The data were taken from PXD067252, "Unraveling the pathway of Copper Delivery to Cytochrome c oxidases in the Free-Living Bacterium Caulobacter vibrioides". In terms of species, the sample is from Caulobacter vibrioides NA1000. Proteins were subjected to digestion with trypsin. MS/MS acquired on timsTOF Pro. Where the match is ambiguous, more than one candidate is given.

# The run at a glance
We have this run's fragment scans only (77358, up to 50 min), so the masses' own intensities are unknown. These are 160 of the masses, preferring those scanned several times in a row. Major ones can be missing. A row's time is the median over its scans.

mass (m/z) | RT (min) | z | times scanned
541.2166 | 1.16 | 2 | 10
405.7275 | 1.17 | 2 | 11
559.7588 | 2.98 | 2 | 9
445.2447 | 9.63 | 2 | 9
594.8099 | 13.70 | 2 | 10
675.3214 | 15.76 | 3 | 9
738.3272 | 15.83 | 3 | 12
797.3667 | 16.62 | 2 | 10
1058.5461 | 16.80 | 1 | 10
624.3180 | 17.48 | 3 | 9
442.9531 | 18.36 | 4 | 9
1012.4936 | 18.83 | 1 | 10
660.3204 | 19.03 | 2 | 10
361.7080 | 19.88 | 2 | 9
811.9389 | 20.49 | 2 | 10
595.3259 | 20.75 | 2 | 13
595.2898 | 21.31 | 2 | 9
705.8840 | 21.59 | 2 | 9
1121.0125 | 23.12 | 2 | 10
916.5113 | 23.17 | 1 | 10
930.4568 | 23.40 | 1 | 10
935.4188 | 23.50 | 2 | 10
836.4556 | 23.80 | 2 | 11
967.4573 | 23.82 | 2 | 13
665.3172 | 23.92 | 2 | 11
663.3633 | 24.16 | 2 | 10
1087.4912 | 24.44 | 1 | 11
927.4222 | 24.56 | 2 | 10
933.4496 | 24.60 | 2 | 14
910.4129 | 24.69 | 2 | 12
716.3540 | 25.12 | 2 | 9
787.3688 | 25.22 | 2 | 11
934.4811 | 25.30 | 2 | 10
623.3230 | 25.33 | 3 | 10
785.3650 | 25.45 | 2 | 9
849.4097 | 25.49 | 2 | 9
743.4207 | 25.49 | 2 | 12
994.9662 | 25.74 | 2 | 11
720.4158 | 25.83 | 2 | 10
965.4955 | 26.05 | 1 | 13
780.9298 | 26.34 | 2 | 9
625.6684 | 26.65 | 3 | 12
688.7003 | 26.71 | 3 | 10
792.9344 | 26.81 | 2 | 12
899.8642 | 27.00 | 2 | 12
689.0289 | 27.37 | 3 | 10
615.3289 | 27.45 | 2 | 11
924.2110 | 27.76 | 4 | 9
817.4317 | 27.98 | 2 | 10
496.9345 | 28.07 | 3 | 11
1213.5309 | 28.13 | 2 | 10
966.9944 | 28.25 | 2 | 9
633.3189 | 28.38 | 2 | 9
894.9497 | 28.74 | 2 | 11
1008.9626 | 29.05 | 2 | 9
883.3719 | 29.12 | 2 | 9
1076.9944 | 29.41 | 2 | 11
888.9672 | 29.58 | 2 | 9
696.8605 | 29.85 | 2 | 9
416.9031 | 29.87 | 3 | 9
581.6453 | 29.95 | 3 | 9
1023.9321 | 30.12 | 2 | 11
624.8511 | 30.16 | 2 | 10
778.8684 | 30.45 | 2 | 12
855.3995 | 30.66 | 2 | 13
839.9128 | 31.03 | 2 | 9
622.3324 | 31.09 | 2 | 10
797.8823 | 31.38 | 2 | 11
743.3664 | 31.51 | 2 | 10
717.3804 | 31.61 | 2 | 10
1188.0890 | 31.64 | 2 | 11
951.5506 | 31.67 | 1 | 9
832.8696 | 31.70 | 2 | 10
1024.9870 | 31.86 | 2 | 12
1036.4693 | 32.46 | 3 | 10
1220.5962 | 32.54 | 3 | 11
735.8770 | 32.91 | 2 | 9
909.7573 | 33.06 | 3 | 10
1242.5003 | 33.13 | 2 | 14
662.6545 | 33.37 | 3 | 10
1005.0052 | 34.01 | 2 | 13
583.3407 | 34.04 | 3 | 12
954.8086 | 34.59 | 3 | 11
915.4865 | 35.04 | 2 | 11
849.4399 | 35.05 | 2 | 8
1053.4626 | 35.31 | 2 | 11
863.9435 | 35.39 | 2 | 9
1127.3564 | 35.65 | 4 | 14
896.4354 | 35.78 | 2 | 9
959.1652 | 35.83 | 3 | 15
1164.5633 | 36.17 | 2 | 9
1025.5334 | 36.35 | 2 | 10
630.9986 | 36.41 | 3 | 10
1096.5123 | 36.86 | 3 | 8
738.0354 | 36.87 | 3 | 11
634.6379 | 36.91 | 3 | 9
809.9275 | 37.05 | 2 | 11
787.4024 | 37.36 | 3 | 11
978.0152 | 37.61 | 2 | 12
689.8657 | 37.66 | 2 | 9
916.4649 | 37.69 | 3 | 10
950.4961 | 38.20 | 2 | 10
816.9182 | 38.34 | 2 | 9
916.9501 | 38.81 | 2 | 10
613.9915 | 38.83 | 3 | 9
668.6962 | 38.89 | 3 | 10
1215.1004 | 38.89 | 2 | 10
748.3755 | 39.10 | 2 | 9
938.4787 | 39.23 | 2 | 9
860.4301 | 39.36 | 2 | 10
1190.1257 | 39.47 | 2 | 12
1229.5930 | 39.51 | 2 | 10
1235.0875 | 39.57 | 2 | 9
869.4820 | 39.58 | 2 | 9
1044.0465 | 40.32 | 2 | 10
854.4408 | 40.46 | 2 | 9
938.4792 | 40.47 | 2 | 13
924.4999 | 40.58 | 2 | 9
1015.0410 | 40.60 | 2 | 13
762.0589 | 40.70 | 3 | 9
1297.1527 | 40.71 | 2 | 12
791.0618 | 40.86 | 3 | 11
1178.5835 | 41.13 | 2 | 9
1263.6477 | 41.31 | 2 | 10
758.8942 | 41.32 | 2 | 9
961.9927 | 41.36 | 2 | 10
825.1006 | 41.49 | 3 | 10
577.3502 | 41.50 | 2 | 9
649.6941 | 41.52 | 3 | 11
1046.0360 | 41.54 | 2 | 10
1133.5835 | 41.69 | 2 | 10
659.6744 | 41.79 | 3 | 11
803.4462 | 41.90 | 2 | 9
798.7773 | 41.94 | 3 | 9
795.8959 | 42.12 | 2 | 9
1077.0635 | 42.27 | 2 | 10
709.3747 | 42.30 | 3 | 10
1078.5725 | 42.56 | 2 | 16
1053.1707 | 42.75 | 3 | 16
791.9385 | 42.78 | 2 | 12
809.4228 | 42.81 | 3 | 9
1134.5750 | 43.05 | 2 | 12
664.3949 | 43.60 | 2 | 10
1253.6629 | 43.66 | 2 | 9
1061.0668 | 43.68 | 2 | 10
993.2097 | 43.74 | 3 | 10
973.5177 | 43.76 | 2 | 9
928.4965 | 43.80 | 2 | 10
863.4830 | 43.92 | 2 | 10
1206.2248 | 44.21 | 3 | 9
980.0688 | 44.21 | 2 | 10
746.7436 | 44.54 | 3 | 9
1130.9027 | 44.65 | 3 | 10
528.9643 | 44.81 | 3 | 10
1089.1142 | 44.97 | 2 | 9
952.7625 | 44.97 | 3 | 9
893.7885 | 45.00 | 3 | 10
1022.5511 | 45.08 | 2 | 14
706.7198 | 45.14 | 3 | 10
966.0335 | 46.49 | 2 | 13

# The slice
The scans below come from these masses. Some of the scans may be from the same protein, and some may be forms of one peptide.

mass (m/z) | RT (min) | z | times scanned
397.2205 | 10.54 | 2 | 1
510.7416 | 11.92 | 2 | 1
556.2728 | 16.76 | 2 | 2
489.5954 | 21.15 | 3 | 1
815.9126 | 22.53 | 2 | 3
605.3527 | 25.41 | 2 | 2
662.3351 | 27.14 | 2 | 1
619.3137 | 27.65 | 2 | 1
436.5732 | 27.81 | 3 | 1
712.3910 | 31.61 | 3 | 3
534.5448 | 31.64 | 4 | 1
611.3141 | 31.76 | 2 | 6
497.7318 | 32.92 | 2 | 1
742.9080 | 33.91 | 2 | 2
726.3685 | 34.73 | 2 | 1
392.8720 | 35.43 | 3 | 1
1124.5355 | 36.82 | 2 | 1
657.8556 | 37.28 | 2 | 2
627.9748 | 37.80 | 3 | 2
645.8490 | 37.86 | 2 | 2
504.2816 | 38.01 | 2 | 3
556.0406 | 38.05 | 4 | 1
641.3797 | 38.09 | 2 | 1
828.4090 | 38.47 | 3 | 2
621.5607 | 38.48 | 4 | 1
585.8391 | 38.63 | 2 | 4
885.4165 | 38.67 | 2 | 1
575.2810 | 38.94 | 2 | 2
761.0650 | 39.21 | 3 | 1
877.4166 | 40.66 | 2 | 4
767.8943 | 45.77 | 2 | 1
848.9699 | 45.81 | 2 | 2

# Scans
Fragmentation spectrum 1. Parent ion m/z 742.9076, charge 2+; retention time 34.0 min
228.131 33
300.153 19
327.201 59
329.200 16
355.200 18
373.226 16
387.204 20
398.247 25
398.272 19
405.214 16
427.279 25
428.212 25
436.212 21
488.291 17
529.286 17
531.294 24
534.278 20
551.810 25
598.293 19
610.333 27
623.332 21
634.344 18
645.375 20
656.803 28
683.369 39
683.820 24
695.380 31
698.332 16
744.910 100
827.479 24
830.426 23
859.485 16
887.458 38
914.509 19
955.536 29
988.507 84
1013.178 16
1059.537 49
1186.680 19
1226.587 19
Candidates, best first: {"VQVVATDDVAAAVAR": "90%"}
From: NADH-ubiquinone oxidoreductase (CCNA_02993, A0A0H3CBZ3)
Interpreted peaks: {"b(2)": 228.131, "b(3)": 327.201, "y(7)(2+)": 329.200, "y(4)-H2O": 398.247, "b(7)-H2O": 695.380, "y(9)": 887.458, "y(10)": 988.507, "y(11)": 1059.537}

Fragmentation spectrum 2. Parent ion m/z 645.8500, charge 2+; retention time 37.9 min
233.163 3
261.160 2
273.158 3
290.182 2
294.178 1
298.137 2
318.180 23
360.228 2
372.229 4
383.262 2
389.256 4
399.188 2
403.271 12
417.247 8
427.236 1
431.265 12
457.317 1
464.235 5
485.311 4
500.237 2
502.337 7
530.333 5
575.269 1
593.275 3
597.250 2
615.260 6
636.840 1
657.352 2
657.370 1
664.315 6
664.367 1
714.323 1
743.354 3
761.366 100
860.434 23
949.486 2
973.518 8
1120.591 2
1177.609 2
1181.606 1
Candidates, best first: {"LGFLVPAETTDK": "99%"}
From: DNA topoisomerase 4 subunit A (parC, O54478)
Interpreted peaks: {"internal FL-CO": 233.163, "internal FL": 261.160, "internal PAE": 298.137, "b(3)": 318.180, "internal FLV": 360.228, "internal PAET": 399.188, "a(4)": 403.271, "internal GFLV": 417.247, "b(4)": 431.265, "y(4)": 464.235, "internal PAETT": 500.237, "a(5)": 502.337, "b(5)": 530.333, "y(5)-H2O": 575.269, "y(5)": 593.275, "internal PAETTD": 615.260, "precursor-H2O(2+)": 636.840, "y(6)": 664.315, "y(7)-H2O": 743.354, "y(7)": 761.366, "y(8)": 860.434, "y(9)": 973.518, "y(10)": 1120.591, "y(11)": 1177.609}

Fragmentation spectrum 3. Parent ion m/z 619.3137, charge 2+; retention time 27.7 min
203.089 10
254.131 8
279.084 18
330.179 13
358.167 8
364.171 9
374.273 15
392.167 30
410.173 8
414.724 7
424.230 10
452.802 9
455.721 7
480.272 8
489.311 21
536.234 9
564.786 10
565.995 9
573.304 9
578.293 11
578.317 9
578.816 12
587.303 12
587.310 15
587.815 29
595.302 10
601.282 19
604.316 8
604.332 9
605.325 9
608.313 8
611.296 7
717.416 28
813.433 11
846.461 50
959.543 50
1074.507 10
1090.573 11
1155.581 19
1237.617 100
Candidates, best first: {"M(+15.99)MIELDDKVK": "75%", "MM(+15.99)IELDDKVK": "20%"}
From: DNA topoisomerase 4 subunit A (parC, O54478)
Interpreted peaks (top candidate): {"b(2)": 279.084, "a(3)": 364.171, "y(3)": 374.273, "b(3)": 392.167, "y(7)-H2O(2+)": 414.724, "y(8)(2+)": 480.272, "y(4)": 489.311, "y(5)-NH3": 587.303, "y(5)": 604.332, "y(6)": 717.416, "y(7)": 846.461, "y(8)": 959.543, "y(9)": 1090.573, "precursor": 1237.617}

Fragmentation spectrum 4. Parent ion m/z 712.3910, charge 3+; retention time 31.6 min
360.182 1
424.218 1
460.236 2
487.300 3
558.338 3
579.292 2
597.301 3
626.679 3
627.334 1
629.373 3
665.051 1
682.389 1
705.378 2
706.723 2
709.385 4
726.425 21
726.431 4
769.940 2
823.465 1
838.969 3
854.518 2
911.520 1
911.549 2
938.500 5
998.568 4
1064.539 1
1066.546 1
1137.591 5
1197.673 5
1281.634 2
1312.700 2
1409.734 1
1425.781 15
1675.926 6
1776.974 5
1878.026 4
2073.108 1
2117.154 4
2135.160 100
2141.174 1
Candidates, best first: {"SGLTTHILDQASGKPAAGVGVR": "99%"}
From: 5-hydroxyisourate hydrolase (CC_2620, Q9A545)
Interpreted peaks: {"b(5)": 460.236, "y(5)": 487.300, "y(6)": 558.338, "b(6)-H2O": 579.292, "b(6)": 597.301, "y(19)(3+)": 626.679, "y(7)": 629.373, "b(14)(2+)": 705.378, "precursor-NH3(3+)": 706.723, "y(8)": 726.425, "y(16)(2+)": 769.940, "b(8)": 823.465, "y(9)": 854.518, "y(10)": 911.549, "b(9)": 938.500, "y(11)": 998.568, "b(10)": 1066.546, "b(11)": 1137.591, "y(13)": 1197.673, "b(13)": 1281.634, "y(14)": 1312.700, "b(14)": 1409.734, "y(15)": 1425.781, "y(17)": 1675.926, "y(18)": 1776.974, "y(19)": 1878.026, "precursor": 2135.160}

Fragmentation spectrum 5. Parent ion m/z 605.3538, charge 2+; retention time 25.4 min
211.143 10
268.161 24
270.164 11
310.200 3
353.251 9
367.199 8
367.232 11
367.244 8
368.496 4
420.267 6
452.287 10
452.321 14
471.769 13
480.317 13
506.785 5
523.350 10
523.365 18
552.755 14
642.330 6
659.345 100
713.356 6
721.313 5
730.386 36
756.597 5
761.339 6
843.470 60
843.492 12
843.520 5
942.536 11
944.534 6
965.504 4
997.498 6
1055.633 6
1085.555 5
Candidates, best first: {"GPLVLAPSGDKR": "90%"}
From: von Willebrand factor type A domain protein (CCNA_02918, A0A0H3CDF5)
Interpreted peaks: {"internal PL": 211.143, "b(3)": 268.161, "b(4)": 367.232, "a(5)": 452.321, "y(9)(2+)": 471.769, "b(5)": 480.317, "y(6)-NH3": 642.330, "y(6)": 659.345, "y(7)-NH3": 713.356, "y(7)": 730.386, "y(8)": 843.470, "y(9)": 942.536, "y(10)": 1055.633}

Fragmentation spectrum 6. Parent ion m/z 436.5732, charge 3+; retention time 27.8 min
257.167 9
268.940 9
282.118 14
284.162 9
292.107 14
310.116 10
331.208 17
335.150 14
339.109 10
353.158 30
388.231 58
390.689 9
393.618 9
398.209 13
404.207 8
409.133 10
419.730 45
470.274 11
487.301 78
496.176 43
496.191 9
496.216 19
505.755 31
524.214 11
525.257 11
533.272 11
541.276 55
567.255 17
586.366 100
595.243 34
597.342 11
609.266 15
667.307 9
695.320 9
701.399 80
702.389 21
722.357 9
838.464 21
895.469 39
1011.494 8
Candidates, best first: {"LLADGHDVVGVGR": "99%"}
From: NADH-ubiquinone oxidoreductase (CCNA_02993, A0A0H3CBZ3)
Interpreted peaks: {"internal DGH": 310.116, "y(3)": 331.208, "y(4)": 388.231, "y(8)(2+)": 419.730, "y(5)-NH3": 470.274, "y(5)": 487.301, "y(10)(2+)": 505.755, "y(11)(2+)": 541.276, "y(6)": 586.366, "y(7)": 701.399, "b(7)": 722.357, "y(8)": 838.464, "y(9)": 895.469}

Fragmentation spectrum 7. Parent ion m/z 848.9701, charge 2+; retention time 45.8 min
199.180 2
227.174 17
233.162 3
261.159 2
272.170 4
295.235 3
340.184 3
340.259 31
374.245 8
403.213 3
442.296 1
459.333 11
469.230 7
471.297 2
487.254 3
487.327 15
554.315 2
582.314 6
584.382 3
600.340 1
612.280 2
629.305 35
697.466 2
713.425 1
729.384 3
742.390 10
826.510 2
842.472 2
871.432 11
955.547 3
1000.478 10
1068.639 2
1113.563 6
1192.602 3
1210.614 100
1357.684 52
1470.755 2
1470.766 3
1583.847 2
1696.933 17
Candidates, best first: {"ILIFPLEELPEMPR": "99%"}
From: DNA topoisomerase 4 subunit A (parC, O54478)
Interpreted peaks: {"a(2)": 199.180, "b(2)": 227.174, "internal IF": 261.159, "y(2)": 272.170, "internal PLE": 340.184, "b(3)": 340.259, "internal LIF": 374.245, "y(3)": 403.213, "a(4)": 459.333, "internal PLEE": 469.230, "internal LIFP": 471.297, "internal FPLE": 487.254, "b(4)": 487.327, "internal PLEEL": 582.314, "b(5)": 584.382, "y(5)-NH3": 612.280, "y(5)": 629.305, "b(6)": 697.466, "y(6)": 742.390, "b(7)": 826.510, "y(7)": 871.432, "b(8)": 955.547, "y(8)": 1000.478, "b(9)": 1068.639, "y(9)": 1113.563, "y(10)-H2O": 1192.602, "y(10)": 1210.614, "y(11)": 1357.684, "y(12)": 1470.766, "y(13)": 1583.847, "precursor": 1696.933}

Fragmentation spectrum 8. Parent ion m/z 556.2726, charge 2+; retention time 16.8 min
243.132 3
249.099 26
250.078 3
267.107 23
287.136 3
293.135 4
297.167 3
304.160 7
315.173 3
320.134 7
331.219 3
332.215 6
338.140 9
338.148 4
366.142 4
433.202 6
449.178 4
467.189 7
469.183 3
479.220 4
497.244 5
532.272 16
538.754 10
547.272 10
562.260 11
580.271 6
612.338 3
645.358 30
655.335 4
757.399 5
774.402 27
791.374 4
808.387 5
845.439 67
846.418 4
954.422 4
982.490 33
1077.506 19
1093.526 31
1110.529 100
Candidates, best first: {"EHAELVEER": "99%"}
From: DNA topoisomerase 4 subunit A (parC, O54478)
Interpreted peaks: {"internal EL": 243.132, "b(2)-H2O": 249.099, "b(2)": 267.107, "y(2)-NH3": 287.136, "y(2)": 304.160, "b(3)-H2O": 320.134, "b(3)": 338.148, "y(3)": 433.202, "b(4)-H2O": 449.178, "b(4)": 467.189, "y(4)": 532.272, "precursor-H2O(2+)": 547.272, "b(5)-H2O": 562.260, "b(5)": 580.271, "y(5)": 645.358, "y(6)": 774.402, "b(7)": 808.387, "y(7)": 845.439, "y(8)": 982.490}

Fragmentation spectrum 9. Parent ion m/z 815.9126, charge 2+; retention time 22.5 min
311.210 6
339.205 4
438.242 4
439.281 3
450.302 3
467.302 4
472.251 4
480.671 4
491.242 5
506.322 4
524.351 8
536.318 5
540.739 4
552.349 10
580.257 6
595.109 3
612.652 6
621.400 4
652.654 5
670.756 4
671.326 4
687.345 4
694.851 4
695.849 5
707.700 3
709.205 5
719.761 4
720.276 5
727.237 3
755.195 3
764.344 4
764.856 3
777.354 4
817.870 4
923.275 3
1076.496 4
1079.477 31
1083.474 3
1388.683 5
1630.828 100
Candidates, best first: {"NKPVLPPPGGPDDGDR": "60%"}
From: DNA topoisomerase 4 subunit A (parC, O54478), if the peptide is right
Interpreted peaks: {"b(5)": 552.349, "y(14)(2+)": 694.851, "y(11)": 1079.477, "y(14)": 1388.683, "precursor": 1630.828}

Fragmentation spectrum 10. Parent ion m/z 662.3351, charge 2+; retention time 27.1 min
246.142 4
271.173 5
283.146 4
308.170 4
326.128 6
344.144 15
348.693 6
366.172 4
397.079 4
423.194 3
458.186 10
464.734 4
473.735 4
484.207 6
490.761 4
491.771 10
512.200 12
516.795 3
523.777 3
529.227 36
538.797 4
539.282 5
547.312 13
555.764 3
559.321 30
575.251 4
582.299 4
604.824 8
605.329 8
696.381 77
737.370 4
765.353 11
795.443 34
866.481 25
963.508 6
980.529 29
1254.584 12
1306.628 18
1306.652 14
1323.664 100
Candidates, best first: {"DDLNAVHVEGVR": "99%"}
From: NADH-ubiquinone oxidoreductase (CCNA_02993, A0A0H3CBZ3)
Interpreted peaks: {"internal AVH": 308.170, "b(3)": 344.144, "y(6)(2+)": 348.693, "b(4)": 458.186, "y(9)(2+)": 490.761, "b(5)-NH3": 512.200, "b(5)": 529.227, "y(10)-NH3(2+)": 538.797, "y(10)(2+)": 547.312, "y(5)": 559.321, "y(11)(2+)": 604.824, "y(11)(2+) 13C": 605.329, "y(6)": 696.381, "b(7)": 765.353, "y(7)": 795.443, "y(8)": 866.481, "y(9)-NH3": 963.508, "y(9)": 980.529, "precursor": 1323.664}

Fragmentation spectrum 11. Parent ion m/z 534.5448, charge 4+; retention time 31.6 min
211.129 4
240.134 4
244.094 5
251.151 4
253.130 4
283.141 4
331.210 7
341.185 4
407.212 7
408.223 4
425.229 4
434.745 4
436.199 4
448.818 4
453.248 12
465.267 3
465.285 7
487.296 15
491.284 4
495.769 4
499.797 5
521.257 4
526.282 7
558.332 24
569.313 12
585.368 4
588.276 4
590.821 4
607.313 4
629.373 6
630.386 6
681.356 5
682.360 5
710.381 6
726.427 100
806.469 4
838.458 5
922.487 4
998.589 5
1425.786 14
The same neutral mass as scan 4, at another charge and at about the same time. Shared peaks include that scan's y(5), y(6), y(7), y(8), y(11) and y(15).
Candidates, best first: {"SGLTTHILDQASGKPAAGVGVR": "90%"}
From: 5-hydroxyisourate hydrolase (CC_2620, Q9A545)
Interpreted peaks: {"b(3)-H2O": 240.134, "internal DQ": 244.094, "internal HI": 251.151, "y(3)": 331.210, "b(4)-H2O": 341.185, "internal LTTH": 453.248, "internal THIL": 465.285, "y(5)": 487.296, "y(11)-NH3(2+)": 491.284, "y(11)(2+)": 499.797, "y(6)": 558.332, "y(13)-NH3(2+)": 590.821, "y(7)": 629.373, "b(7)": 710.381, "y(8)": 726.427, "y(17)(2+)": 838.458, "b(20)-H2O(2+)": 922.487, "y(11)": 998.589, "y(15)": 1425.786}

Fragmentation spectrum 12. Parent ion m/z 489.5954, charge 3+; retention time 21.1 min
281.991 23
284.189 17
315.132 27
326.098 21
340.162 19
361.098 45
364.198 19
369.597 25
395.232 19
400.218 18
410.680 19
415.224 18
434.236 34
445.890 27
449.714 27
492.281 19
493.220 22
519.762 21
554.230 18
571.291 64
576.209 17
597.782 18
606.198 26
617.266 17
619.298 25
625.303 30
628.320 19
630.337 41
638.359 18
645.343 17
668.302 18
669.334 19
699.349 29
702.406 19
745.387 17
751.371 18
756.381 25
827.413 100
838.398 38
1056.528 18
Candidates, best first: {"VIAENIANAHSTAR": "90%"}
From: Flagellar basal-body rod protein FlgC (flgC, A0A0H3C743)
Interpreted peaks: {"internal AEN": 315.132, "b(4)-H2O": 395.232, "y(4)": 434.236, "y(5)": 571.291, "y(12)-NH3(2+)": 619.298, "y(6)-NH3": 625.303, "y(7)": 756.381, "y(8)": 827.413}

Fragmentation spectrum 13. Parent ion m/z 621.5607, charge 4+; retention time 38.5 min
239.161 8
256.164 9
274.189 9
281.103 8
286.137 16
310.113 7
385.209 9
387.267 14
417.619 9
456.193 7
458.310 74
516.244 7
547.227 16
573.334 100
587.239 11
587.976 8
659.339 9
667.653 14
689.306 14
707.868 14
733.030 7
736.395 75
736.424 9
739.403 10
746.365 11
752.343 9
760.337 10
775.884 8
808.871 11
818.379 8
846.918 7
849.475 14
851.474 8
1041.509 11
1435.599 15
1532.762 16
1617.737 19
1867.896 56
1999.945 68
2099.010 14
Candidates, best first: {"VVGEVMGNFHPHGDASIYDALVR": "90%"}
From: DNA topoisomerase 4 subunit A (parC, O54478)
Interpreted peaks: {"b(3)": 256.164, "y(2)": 274.189, "internal VGE": 286.137, "internal HGD": 310.113, "b(4)": 385.209, "y(3)": 387.267, "y(4)": 458.310, "y(5)": 573.334, "y(6)": 736.395, "y(14)(2+)": 775.884, "b(16)-H2O(2+)": 808.871, "y(7)": 849.475, "y(19)-NH3(2+)": 1041.509, "y(14)-H2O": 1532.762, "b(16)-NH3": 1617.737, "y(18)": 1999.945, "y(19)": 2099.010}

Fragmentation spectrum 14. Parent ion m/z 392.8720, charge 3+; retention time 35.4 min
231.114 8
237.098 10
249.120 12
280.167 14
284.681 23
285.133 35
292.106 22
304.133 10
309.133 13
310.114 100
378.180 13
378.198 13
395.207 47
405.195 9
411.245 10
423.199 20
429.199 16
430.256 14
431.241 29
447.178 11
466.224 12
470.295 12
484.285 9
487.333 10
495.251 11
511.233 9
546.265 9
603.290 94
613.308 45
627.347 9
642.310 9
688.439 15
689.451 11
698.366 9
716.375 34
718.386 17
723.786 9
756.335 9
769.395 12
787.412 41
Candidates, best first: {"LEFAIGDHFK": "99%"}
From: 5-hydroxyisourate hydrolase (CC_2620, Q9A545)
Interpreted peaks: {"internal GDH": 310.114, "internal IGDH": 423.199, "y(3)": 431.241, "y(4)": 546.265, "y(5)": 603.290, "y(6)-H2O": 698.366, "y(6)": 716.375, "y(7)-H2O": 769.395, "y(7)": 787.412}

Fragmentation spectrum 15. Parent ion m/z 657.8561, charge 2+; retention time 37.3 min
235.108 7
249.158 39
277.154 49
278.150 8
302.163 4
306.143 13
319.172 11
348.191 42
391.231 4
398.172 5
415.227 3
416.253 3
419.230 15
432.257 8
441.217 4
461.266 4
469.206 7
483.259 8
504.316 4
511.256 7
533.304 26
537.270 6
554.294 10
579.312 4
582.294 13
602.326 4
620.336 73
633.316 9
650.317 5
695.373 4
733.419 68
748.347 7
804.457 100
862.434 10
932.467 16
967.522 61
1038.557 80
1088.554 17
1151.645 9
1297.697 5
Candidates, best first: {"YLAYALSTIGSR": "99%"}
From: DNA topoisomerase 4 subunit A (parC, O54478)
Interpreted peaks: {"internal AY": 235.108, "a(2)": 249.158, "b(2)": 277.154, "internal AYA": 306.143, "y(3)": 319.172, "b(3)": 348.191, "y(4)-NH3": 415.227, "internal LAYA": 419.230, "y(4)": 432.257, "a(4)": 483.259, "b(4)": 511.256, "y(5)": 533.304, "a(5)": 554.294, "b(5)": 582.294, "y(6)-H2O": 602.326, "y(6)": 620.336, "b(6)": 695.373, "y(7)": 733.419, "y(8)": 804.457, "y(9)": 967.522, "y(10)": 1038.557, "y(11)": 1151.645}

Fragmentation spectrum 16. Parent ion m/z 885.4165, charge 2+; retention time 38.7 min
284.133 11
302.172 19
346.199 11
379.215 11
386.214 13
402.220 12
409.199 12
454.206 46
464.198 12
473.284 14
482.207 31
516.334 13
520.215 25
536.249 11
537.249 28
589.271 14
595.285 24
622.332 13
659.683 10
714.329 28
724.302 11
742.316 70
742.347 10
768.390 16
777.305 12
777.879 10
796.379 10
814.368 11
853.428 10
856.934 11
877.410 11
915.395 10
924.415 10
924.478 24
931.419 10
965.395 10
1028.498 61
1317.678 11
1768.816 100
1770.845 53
Candidates, best first: {"GGYGFLM(+15.99)PEEEALANR": "90%"}
From: DNA topoisomerase 4 subunit A (parC, O54478)
Interpreted peaks: {"a(5)": 454.206, "b(5)-H2O": 464.198, "y(4)": 473.284, "b(5)": 482.207, "b(6)": 595.285, "a(7)": 714.329, "b(7)-H2O": 724.302, "b(7)": 742.316, "y(9)": 1028.498}

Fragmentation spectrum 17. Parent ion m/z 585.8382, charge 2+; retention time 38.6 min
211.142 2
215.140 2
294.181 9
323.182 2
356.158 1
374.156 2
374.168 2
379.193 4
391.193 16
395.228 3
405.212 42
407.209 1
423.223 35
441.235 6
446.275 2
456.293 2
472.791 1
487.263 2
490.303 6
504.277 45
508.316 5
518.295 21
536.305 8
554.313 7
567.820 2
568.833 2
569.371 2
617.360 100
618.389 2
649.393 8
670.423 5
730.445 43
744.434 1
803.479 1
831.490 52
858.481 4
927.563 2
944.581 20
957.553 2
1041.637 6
Candidates, best first: {"EPITIILSER": "99%"}
From: DNA topoisomerase 4 subunit A (parC, O54478)
Interpreted peaks: {"internal PI": 211.142, "internal IT": 215.140, "y(3)-NH3": 374.168, "y(3)": 391.193, "b(4)-H2O": 423.223, "b(4)": 441.235, "y(8)(2+)": 472.791, "y(4)": 504.277, "b(5)-H2O": 536.305, "b(5)": 554.313, "y(5)": 617.360, "b(6)-H2O": 649.393, "y(6)": 730.445, "y(7)": 831.490, "y(8)": 944.581, "y(9)": 1041.637}

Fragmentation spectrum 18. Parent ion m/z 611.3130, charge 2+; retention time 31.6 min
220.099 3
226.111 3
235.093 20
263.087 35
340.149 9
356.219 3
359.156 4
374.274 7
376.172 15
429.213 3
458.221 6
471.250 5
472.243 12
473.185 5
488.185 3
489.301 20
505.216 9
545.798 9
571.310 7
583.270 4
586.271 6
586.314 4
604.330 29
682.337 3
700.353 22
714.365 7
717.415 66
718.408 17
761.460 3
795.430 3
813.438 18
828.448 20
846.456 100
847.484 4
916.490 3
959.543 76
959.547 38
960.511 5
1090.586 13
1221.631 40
Candidates, best first: {"MMIELDDKVK": "99%"}
From: DNA topoisomerase 4 subunit A (parC, O54478)
Interpreted peaks: {"a(2)": 235.093, "b(2)": 263.087, "internal IEL": 356.219, "internal DDK": 359.156, "y(3)": 374.274, "b(3)": 376.172, "internal DDKV": 458.221, "internal LDDK": 472.243, "internal ELDD": 473.185, "y(4)": 489.301, "b(4)": 505.216, "y(9)(2+)": 545.798, "y(5)-H2O": 586.314, "y(5)": 604.330, "y(6)": 717.415, "y(7)-H2O": 828.448, "y(7)": 846.456, "y(8)": 959.543, "y(9)": 1090.586}

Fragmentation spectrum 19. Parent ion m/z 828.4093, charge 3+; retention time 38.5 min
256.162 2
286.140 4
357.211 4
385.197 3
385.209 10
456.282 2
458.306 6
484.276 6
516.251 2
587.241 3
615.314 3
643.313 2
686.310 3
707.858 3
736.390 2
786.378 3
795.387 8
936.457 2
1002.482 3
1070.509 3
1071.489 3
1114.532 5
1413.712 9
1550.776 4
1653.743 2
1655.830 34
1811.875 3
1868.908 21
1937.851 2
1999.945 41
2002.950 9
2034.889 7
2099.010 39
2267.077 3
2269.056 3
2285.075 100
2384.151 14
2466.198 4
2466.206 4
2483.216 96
Same neutral mass as scan 13, at another charge and at about the same time. Shared peaks include that scan's b(3), b(4), y(4), y(6), y(18) and y(19).
Candidates, best first: {"VVGEVMGNFHPHGDASIYDALVR": "99%"}
From: DNA topoisomerase 4 subunit A (parC, O54478)
Interpreted peaks: {"b(3)": 256.162, "internal VGE": 286.140, "a(4)": 357.211, "b(4)": 385.209, "a(5)": 456.282, "y(4)": 458.306, "b(5)": 484.276, "b(6)": 615.314, "y(6)": 736.390, "b(8)": 786.378, "y(22)(3+)": 795.387, "b(10)": 1070.509, "y(20)(2+)": 1114.532, "y(13)": 1413.712, "y(14)": 1550.776, "y(16)": 1811.875, "y(17)": 1868.908, "y(18)": 1999.945, "y(19)": 2099.010, "y(21)-H2O": 2267.077, "y(21)": 2285.075, "y(22)": 2384.151, "precursor": 2483.216}

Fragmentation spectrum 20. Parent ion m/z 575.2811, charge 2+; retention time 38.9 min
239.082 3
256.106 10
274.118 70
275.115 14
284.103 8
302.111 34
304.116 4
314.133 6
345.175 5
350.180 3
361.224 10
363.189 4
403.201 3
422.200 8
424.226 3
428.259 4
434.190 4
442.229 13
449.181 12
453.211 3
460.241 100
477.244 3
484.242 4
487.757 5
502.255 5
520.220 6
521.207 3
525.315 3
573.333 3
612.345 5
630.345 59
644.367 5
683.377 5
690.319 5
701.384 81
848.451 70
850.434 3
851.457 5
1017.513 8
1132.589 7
Candidates, best first: {"DWFAGLPESK": "99%"}
From: UvrABC system protein A (uvrA, A0A0H3CB72)
Interpreted peaks: {"a(2)": 274.118, "b(2)-H2O": 284.103, "b(2)": 302.111, "internal PES": 314.133, "y(3)-H2O": 345.175, "y(3)": 363.189, "y(4)-H2O": 442.229, "b(3)": 449.181, "y(4)": 460.241, "b(4)": 520.220, "y(6)": 630.345, "y(7)-H2O": 683.377, "b(6)": 690.319, "y(7)": 701.384, "y(8)": 848.451, "y(9)-NH3": 1017.513}

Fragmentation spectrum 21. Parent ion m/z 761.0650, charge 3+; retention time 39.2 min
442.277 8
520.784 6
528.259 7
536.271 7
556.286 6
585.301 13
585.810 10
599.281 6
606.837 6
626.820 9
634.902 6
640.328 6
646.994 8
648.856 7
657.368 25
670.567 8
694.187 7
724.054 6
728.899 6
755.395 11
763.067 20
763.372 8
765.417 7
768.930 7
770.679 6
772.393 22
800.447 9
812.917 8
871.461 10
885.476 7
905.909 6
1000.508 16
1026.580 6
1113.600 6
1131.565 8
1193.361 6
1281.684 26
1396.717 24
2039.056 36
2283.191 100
Candidates, best first: {"IEGLEHFDKVIDIDQSPIGR": "90%"}
From: UvrABC system protein A (uvrA, A0A0H3CB72)
Interpreted peaks: {"y(4)": 442.277, "internal HFDK": 528.259, "y(11)(2+)": 606.837, "y(6)": 657.368, "b(13)(2+)": 755.395, "y(7)": 772.393, "b(14)(2+)": 812.917, "y(8)": 885.476, "y(9)": 1000.508, "y(10)": 1113.600, "b(11)": 1281.684, "b(12)": 1396.717, "y(18)": 2039.056}

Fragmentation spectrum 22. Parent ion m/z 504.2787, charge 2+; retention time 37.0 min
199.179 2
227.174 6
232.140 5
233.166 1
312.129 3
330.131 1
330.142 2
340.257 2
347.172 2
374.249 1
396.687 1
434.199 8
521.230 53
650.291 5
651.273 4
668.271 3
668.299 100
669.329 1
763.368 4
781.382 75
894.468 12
Candidates, best first: {"LLIFSSDGR": "99%"}
From: DNA topoisomerase 4 subunit A (parC, O54478)
Interpreted peaks: {"a(2)": 199.179, "b(2)": 227.174, "y(2)": 232.140, "y(3)-NH3": 330.142, "b(3)": 340.257, "y(4)": 434.199, "y(5)": 521.230, "y(6)-H2O": 650.291, "y(6)-NH3": 651.273, "y(6)": 668.299, "y(7)-H2O": 763.368, "y(7)": 781.382, "y(8)": 894.468}

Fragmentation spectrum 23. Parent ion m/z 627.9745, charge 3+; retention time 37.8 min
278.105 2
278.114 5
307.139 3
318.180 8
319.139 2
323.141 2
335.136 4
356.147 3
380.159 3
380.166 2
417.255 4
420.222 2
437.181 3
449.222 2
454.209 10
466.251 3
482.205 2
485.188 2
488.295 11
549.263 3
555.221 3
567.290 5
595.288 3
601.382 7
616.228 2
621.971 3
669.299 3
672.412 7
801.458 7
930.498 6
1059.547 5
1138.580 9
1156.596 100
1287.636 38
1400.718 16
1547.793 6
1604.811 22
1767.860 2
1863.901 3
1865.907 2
Candidates, best first: {"GGYGFLMPEEEALANRK": "99%"}
From: DNA topoisomerase 4 subunit A (parC, O54478)
Interpreted peaks: {"b(3)": 278.114, "a(4)": 307.139, "internal GFL": 318.180, "b(4)": 335.136, "internal PEE": 356.147, "y(3)": 417.255, "internal GFLM": 449.222, "a(5)": 454.209, "b(5)": 482.205, "internal PEEE": 485.188, "y(4)": 488.295, "a(6)": 567.290, "b(6)": 595.288, "y(5)": 601.382, "precursor-H2O(3+)": 621.971, "y(6)": 672.412, "y(7)": 801.458, "y(8)": 930.498, "y(9)": 1059.547, "y(10)-H2O": 1138.580, "y(10)": 1156.596, "y(11)": 1287.636, "y(12)": 1400.718, "y(13)": 1547.793, "y(14)": 1604.811, "y(15)": 1767.860}

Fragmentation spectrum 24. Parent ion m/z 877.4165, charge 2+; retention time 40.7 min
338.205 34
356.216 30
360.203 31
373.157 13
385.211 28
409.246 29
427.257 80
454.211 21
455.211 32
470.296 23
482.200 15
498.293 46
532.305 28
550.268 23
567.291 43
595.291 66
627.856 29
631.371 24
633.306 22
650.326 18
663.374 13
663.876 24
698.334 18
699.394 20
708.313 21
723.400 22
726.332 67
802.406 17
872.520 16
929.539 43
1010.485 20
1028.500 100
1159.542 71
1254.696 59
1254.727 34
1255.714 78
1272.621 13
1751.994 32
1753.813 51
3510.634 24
Against scan 16, this peptide measures about 16.00 Da lighter. Recurring here: scan 16's b(5), b(6) and y(9). Moved by the same mass: scan 16's b(7) to 726.332.
Candidates, best first: {"GGYGFLMPEEEALANR": "90%"}
From: DNA topoisomerase 4 subunit A (parC, O54478)
Interpreted peaks: {"y(3)": 360.203, "internal EALA": 385.211, "a(5)": 454.211, "b(5)": 482.200, "a(6)": 567.291, "b(6)": 595.291, "a(7)": 698.334, "b(7)-H2O": 708.313, "b(7)": 726.332, "y(7)": 802.406, "y(9)-H2O": 1010.485, "y(9)": 1028.500, "y(10)": 1159.542, "y(11)": 1272.621, "precursor": 1753.813}

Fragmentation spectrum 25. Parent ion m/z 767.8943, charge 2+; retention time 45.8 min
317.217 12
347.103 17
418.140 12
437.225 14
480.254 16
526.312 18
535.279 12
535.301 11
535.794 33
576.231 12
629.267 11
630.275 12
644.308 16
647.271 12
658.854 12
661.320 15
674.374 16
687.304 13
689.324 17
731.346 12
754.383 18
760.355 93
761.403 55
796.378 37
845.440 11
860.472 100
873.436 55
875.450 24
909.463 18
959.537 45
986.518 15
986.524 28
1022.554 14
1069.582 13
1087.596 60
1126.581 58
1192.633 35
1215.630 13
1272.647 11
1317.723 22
Candidates, best first: {"NVEPEVLMESLFK": "60%"}
From: DNA topoisomerase 4 subunit A (parC, O54478), if the peptide is right
Interpreted peaks: {"y(6)": 754.383, "y(10)": 1192.633}

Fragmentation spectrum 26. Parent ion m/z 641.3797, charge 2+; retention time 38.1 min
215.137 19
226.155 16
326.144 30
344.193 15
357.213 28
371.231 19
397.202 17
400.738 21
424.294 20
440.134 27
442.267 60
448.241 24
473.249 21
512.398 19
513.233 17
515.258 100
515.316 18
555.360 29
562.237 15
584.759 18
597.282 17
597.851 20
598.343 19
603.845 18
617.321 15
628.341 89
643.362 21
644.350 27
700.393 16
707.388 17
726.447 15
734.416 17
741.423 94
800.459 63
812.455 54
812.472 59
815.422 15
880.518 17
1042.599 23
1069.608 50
Candidates, best first: {"VLTGVALIAPDGR": "99%"}
From: dTTP/UTP pyrophosphatase (CCNA_02427, A0A0H3CAF3)
Interpreted peaks: {"b(4)": 371.231, "y(5)": 515.258, "y(6)": 628.341, "y(7)": 741.423, "y(8)": 812.455, "y(11)": 1069.608}

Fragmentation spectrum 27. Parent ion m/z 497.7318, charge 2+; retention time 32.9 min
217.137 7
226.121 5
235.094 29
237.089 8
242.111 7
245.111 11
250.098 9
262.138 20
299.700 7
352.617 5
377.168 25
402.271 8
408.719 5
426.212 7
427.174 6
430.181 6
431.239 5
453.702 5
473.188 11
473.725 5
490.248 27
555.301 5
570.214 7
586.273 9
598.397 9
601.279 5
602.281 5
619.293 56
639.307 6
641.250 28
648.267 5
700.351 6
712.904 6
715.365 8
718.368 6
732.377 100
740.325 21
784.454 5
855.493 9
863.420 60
Compared with scan 18, the neutral mass is about 227.16 Da lighter. Shifted by that mass: that scan's y(4) to 262.138 (y(2) here), y(5) to 377.168 (y(3) here), y(6) to 490.248 (y(4) here), y(7) to 619.293 (y(5) here), y(8) to 732.377 (y(6) here).
Candidates, best first: {"MMIELDDK": "99%"}
From: DNA topoisomerase 4 subunit A (parC, O54478)
Interpreted peaks: {"a(2)": 235.094, "y(2)-NH3": 245.111, "y(2)": 262.138, "y(3)": 377.168, "internal ELDD": 473.188, "y(4)": 490.248, "y(5)-H2O": 601.279, "y(5)": 619.293, "y(6)-NH3": 715.365, "y(6)": 732.377, "y(7)": 863.420}

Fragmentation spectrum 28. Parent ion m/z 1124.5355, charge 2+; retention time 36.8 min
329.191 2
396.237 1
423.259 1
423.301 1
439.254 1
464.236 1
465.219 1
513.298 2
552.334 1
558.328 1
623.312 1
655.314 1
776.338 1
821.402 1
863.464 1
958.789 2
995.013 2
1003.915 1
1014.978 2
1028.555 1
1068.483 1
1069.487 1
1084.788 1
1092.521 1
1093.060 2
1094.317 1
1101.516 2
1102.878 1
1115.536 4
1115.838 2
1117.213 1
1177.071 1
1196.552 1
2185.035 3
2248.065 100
Candidates, best first: {"IPLVEGQGNFGNIDGDSAAAM(+15.99)R": "60%"}
From: DNA topoisomerase 4 subunit A (parC, O54478), if the peptide is right
Interpreted peaks: {"y(3)-CH4SO": 329.191, "b(4)": 423.301, "y(4)": 464.236, "b(5)": 552.334, "y(8)-H2O": 776.338, "precursor-H2O(2+)": 1115.536, "precursor": 2248.065}

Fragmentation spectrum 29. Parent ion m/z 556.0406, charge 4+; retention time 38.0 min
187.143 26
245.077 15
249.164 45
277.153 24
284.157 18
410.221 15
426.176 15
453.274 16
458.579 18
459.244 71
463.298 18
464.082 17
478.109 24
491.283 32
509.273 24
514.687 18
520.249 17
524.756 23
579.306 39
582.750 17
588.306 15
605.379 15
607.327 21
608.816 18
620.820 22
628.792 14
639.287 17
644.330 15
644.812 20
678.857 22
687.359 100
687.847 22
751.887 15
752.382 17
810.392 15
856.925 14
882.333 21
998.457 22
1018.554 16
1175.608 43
Candidates, best first: {"TLYILDEPTTGLHFEDTKK": "90%"}
From: UvrABC system protein A (uvrA, A0A0H3CB72)
Interpreted peaks: {"a(2)": 187.143, "y(12)(3+)": 458.579, "b(4)": 491.283, "y(8)(2+)": 509.273, "y(10)-H2O(2+)": 579.306, "y(10)(2+)": 588.306, "y(12)(2+)": 687.359, "y(13)(2+)": 751.887, "y(13)(2+) 13C": 752.382, "b(15)-H2O(2+)": 856.925, "y(10)": 1175.608}

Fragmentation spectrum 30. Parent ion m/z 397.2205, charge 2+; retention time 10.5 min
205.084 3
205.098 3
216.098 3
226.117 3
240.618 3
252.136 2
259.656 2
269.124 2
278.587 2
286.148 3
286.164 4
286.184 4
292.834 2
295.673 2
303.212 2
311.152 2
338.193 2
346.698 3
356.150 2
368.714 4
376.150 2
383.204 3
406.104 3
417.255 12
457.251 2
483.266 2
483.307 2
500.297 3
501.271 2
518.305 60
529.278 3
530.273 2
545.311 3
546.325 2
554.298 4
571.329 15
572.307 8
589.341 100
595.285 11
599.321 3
Candidates, best first: {"GFATNKR": "99%"}
From: DNA topoisomerase 4 subunit A (parC, O54478)
Interpreted peaks: {"b(2)": 205.098, "internal TN": 216.098, "y(4)(2+)": 259.656, "y(5)-H2O(2+)": 286.164, "y(2)-NH3": 286.184, "y(2)": 303.212, "y(6)(2+)": 368.714, "y(3)": 417.255, "y(4)-H2O": 500.297, "y(4)-NH3": 501.271, "y(4)": 518.305, "y(5)-H2O": 571.329, "y(5)-NH3": 572.307, "y(5)": 589.341}

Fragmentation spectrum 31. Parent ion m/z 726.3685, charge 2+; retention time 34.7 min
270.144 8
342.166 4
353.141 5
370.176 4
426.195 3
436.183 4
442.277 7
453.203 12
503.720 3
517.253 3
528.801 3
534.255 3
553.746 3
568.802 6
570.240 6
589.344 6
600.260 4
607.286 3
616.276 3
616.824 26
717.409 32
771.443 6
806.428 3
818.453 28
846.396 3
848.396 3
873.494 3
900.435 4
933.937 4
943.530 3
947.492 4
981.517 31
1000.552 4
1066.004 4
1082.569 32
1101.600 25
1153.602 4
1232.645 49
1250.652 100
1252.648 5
Candidates, best first: {"SNPATYTGAFGPIR": "99%"}
From: UvrABC system protein A (uvrA, A0A0H3CB72)
Interpreted peaks: {"internal PAT": 270.144, "b(4)-NH3": 353.141, "b(4)": 370.176, "y(4)": 442.277, "b(5)-H2O": 453.203, "internal PATYT": 534.255, "y(5)": 589.344, "b(6)-H2O": 616.276, "y(12)-H2O(2+)": 616.824, "y(7)": 717.409, "y(8)": 818.453, "y(9)": 981.517, "y(10)": 1082.569, "y(11)": 1153.602, "y(12)-H2O": 1232.645, "y(12)": 1250.652}

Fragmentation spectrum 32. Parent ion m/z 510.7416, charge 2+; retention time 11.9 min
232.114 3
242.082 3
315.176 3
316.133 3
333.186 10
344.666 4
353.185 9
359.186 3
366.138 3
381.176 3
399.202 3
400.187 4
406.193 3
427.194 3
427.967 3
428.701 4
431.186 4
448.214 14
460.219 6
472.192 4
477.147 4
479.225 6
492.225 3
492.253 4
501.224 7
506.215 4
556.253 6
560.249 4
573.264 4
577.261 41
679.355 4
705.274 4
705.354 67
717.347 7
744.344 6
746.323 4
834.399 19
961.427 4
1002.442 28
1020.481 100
Candidates, best first: {"WEKEDTGR": "99%"}
From: DNA topoisomerase 4 subunit A (parC, O54478)
Interpreted peaks: {"y(3)-H2O": 315.176, "b(2)": 316.133, "y(3)": 333.186, "y(6)-NH3(2+)": 344.666, "y(6)(2+)": 353.185, "b(3)-NH3": 427.194, "y(4)-NH3": 431.186, "y(4)": 448.214, "b(4)": 573.264, "y(5)": 577.261, "y(6)": 705.354, "y(7)": 834.399, "precursor": 1020.481}

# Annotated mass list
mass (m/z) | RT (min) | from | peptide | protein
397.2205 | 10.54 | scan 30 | GFATNKR | parC
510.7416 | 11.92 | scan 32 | WEKEDTGR | parC
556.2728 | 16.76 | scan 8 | EHAELVEER | parC
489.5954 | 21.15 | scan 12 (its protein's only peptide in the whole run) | VIAENIANAHSTAR | flgC (rests on one peptide)
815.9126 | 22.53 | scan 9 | NKPVLPPPGGPDDGDR (uncertain) | parC, if the peptide is right
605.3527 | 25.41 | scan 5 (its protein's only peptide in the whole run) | GPLVLAPSGDKR | von Willebrand factor type A domain protein (A0A0H3CDF5) (rests on one peptide)
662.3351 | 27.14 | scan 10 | DDLNAVHVEGVR | NADH-ubiquinone oxidoreductase (A0A0H3CBZ3)
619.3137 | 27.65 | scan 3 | M(+15.99)MIELDDKVK (site uncertain) | parC
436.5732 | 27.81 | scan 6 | LLADGHDVVGVGR | NADH-ubiquinone oxidoreductase (A0A0H3CBZ3)
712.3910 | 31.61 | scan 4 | SGLTTHILDQASGKPAAGVGVR | CC_2620
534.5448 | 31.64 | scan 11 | SGLTTHILDQASGKPAAGVGVR | CC_2620
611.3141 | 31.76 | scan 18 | MMIELDDKVK | parC
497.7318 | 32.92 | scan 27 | MMIELDDK | parC
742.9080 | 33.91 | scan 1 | VQVVATDDVAAAVAR | NADH-ubiquinone oxidoreductase (A0A0H3CBZ3)
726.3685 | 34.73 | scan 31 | SNPATYTGAFGPIR | uvrA
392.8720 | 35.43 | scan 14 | LEFAIGDHFK | CC_2620
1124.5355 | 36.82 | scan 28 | IPLVEGQGNFGNIDGDSAAAM(+15.99)R (uncertain) | parC, if the peptide is right
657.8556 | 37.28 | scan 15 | YLAYALSTIGSR | parC
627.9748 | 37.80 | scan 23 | GGYGFLMPEEEALANRK | parC
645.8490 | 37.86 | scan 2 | LGFLVPAETTDK | parC
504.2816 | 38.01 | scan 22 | LLIFSSDGR | parC
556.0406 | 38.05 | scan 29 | TLYILDEPTTGLHFEDTKK | uvrA
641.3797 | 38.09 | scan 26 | VLTGVALIAPDGR | dTTP/UTP pyrophosphatase (A0A0H3CAF3)
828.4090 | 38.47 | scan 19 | VVGEVMGNFHPHGDASIYDALVR | parC
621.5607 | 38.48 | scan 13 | VVGEVMGNFHPHGDASIYDALVR | parC
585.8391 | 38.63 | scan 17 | EPITIILSER | parC
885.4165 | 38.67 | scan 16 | GGYGFLM(+15.99)PEEEALANR | parC
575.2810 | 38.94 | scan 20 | DWFAGLPESK | uvrA
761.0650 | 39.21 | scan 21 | IEGLEHFDKVIDIDQSPIGR | uvrA
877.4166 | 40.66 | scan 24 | GGYGFLMPEEEALANR | parC
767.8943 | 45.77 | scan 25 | NVEPEVLMESLFK (uncertain) | parC, if the peptide is right
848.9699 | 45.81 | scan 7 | ILIFPLEELPEMPR | parC

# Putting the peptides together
- Scans 1, 6 and 10: 3 peptides of NADH-ubiquinone oxidoreductase (CCNA_02993, A0A0H3CBZ3). These scans cover residues 20-32, 82-93 and 180-194 of its 430 residues.
- Scans 2, 3, 7, 8, 13, 15, 16, 17, 18, 19, 22, 23, 24, 27, 30 and 32: 13 peptides of DNA topoisomerase 4 subunit A (parC, O54478). These scans cover residues 31-42, 79-101, 257-264, 451-459, 527-536, 560-580, 601-610, 629-645, 678-691 and 749-755 of its 759 residues. Scans 9, 25 and 28 may belong here too.
- Scans 4, 11 and 14: 2 peptides of 5-hydroxyisourate hydrolase (CC_2620, Q9A545). These scans cover residues 2-23 and 61-70 of its 115 residues.
- Scans 20, 21, 29 and 31: 4 peptides of UvrABC system protein A (uvrA, A0A0H3CB72). These scans cover residues 685-704, 708-731 and 861-879 of its 968 residues.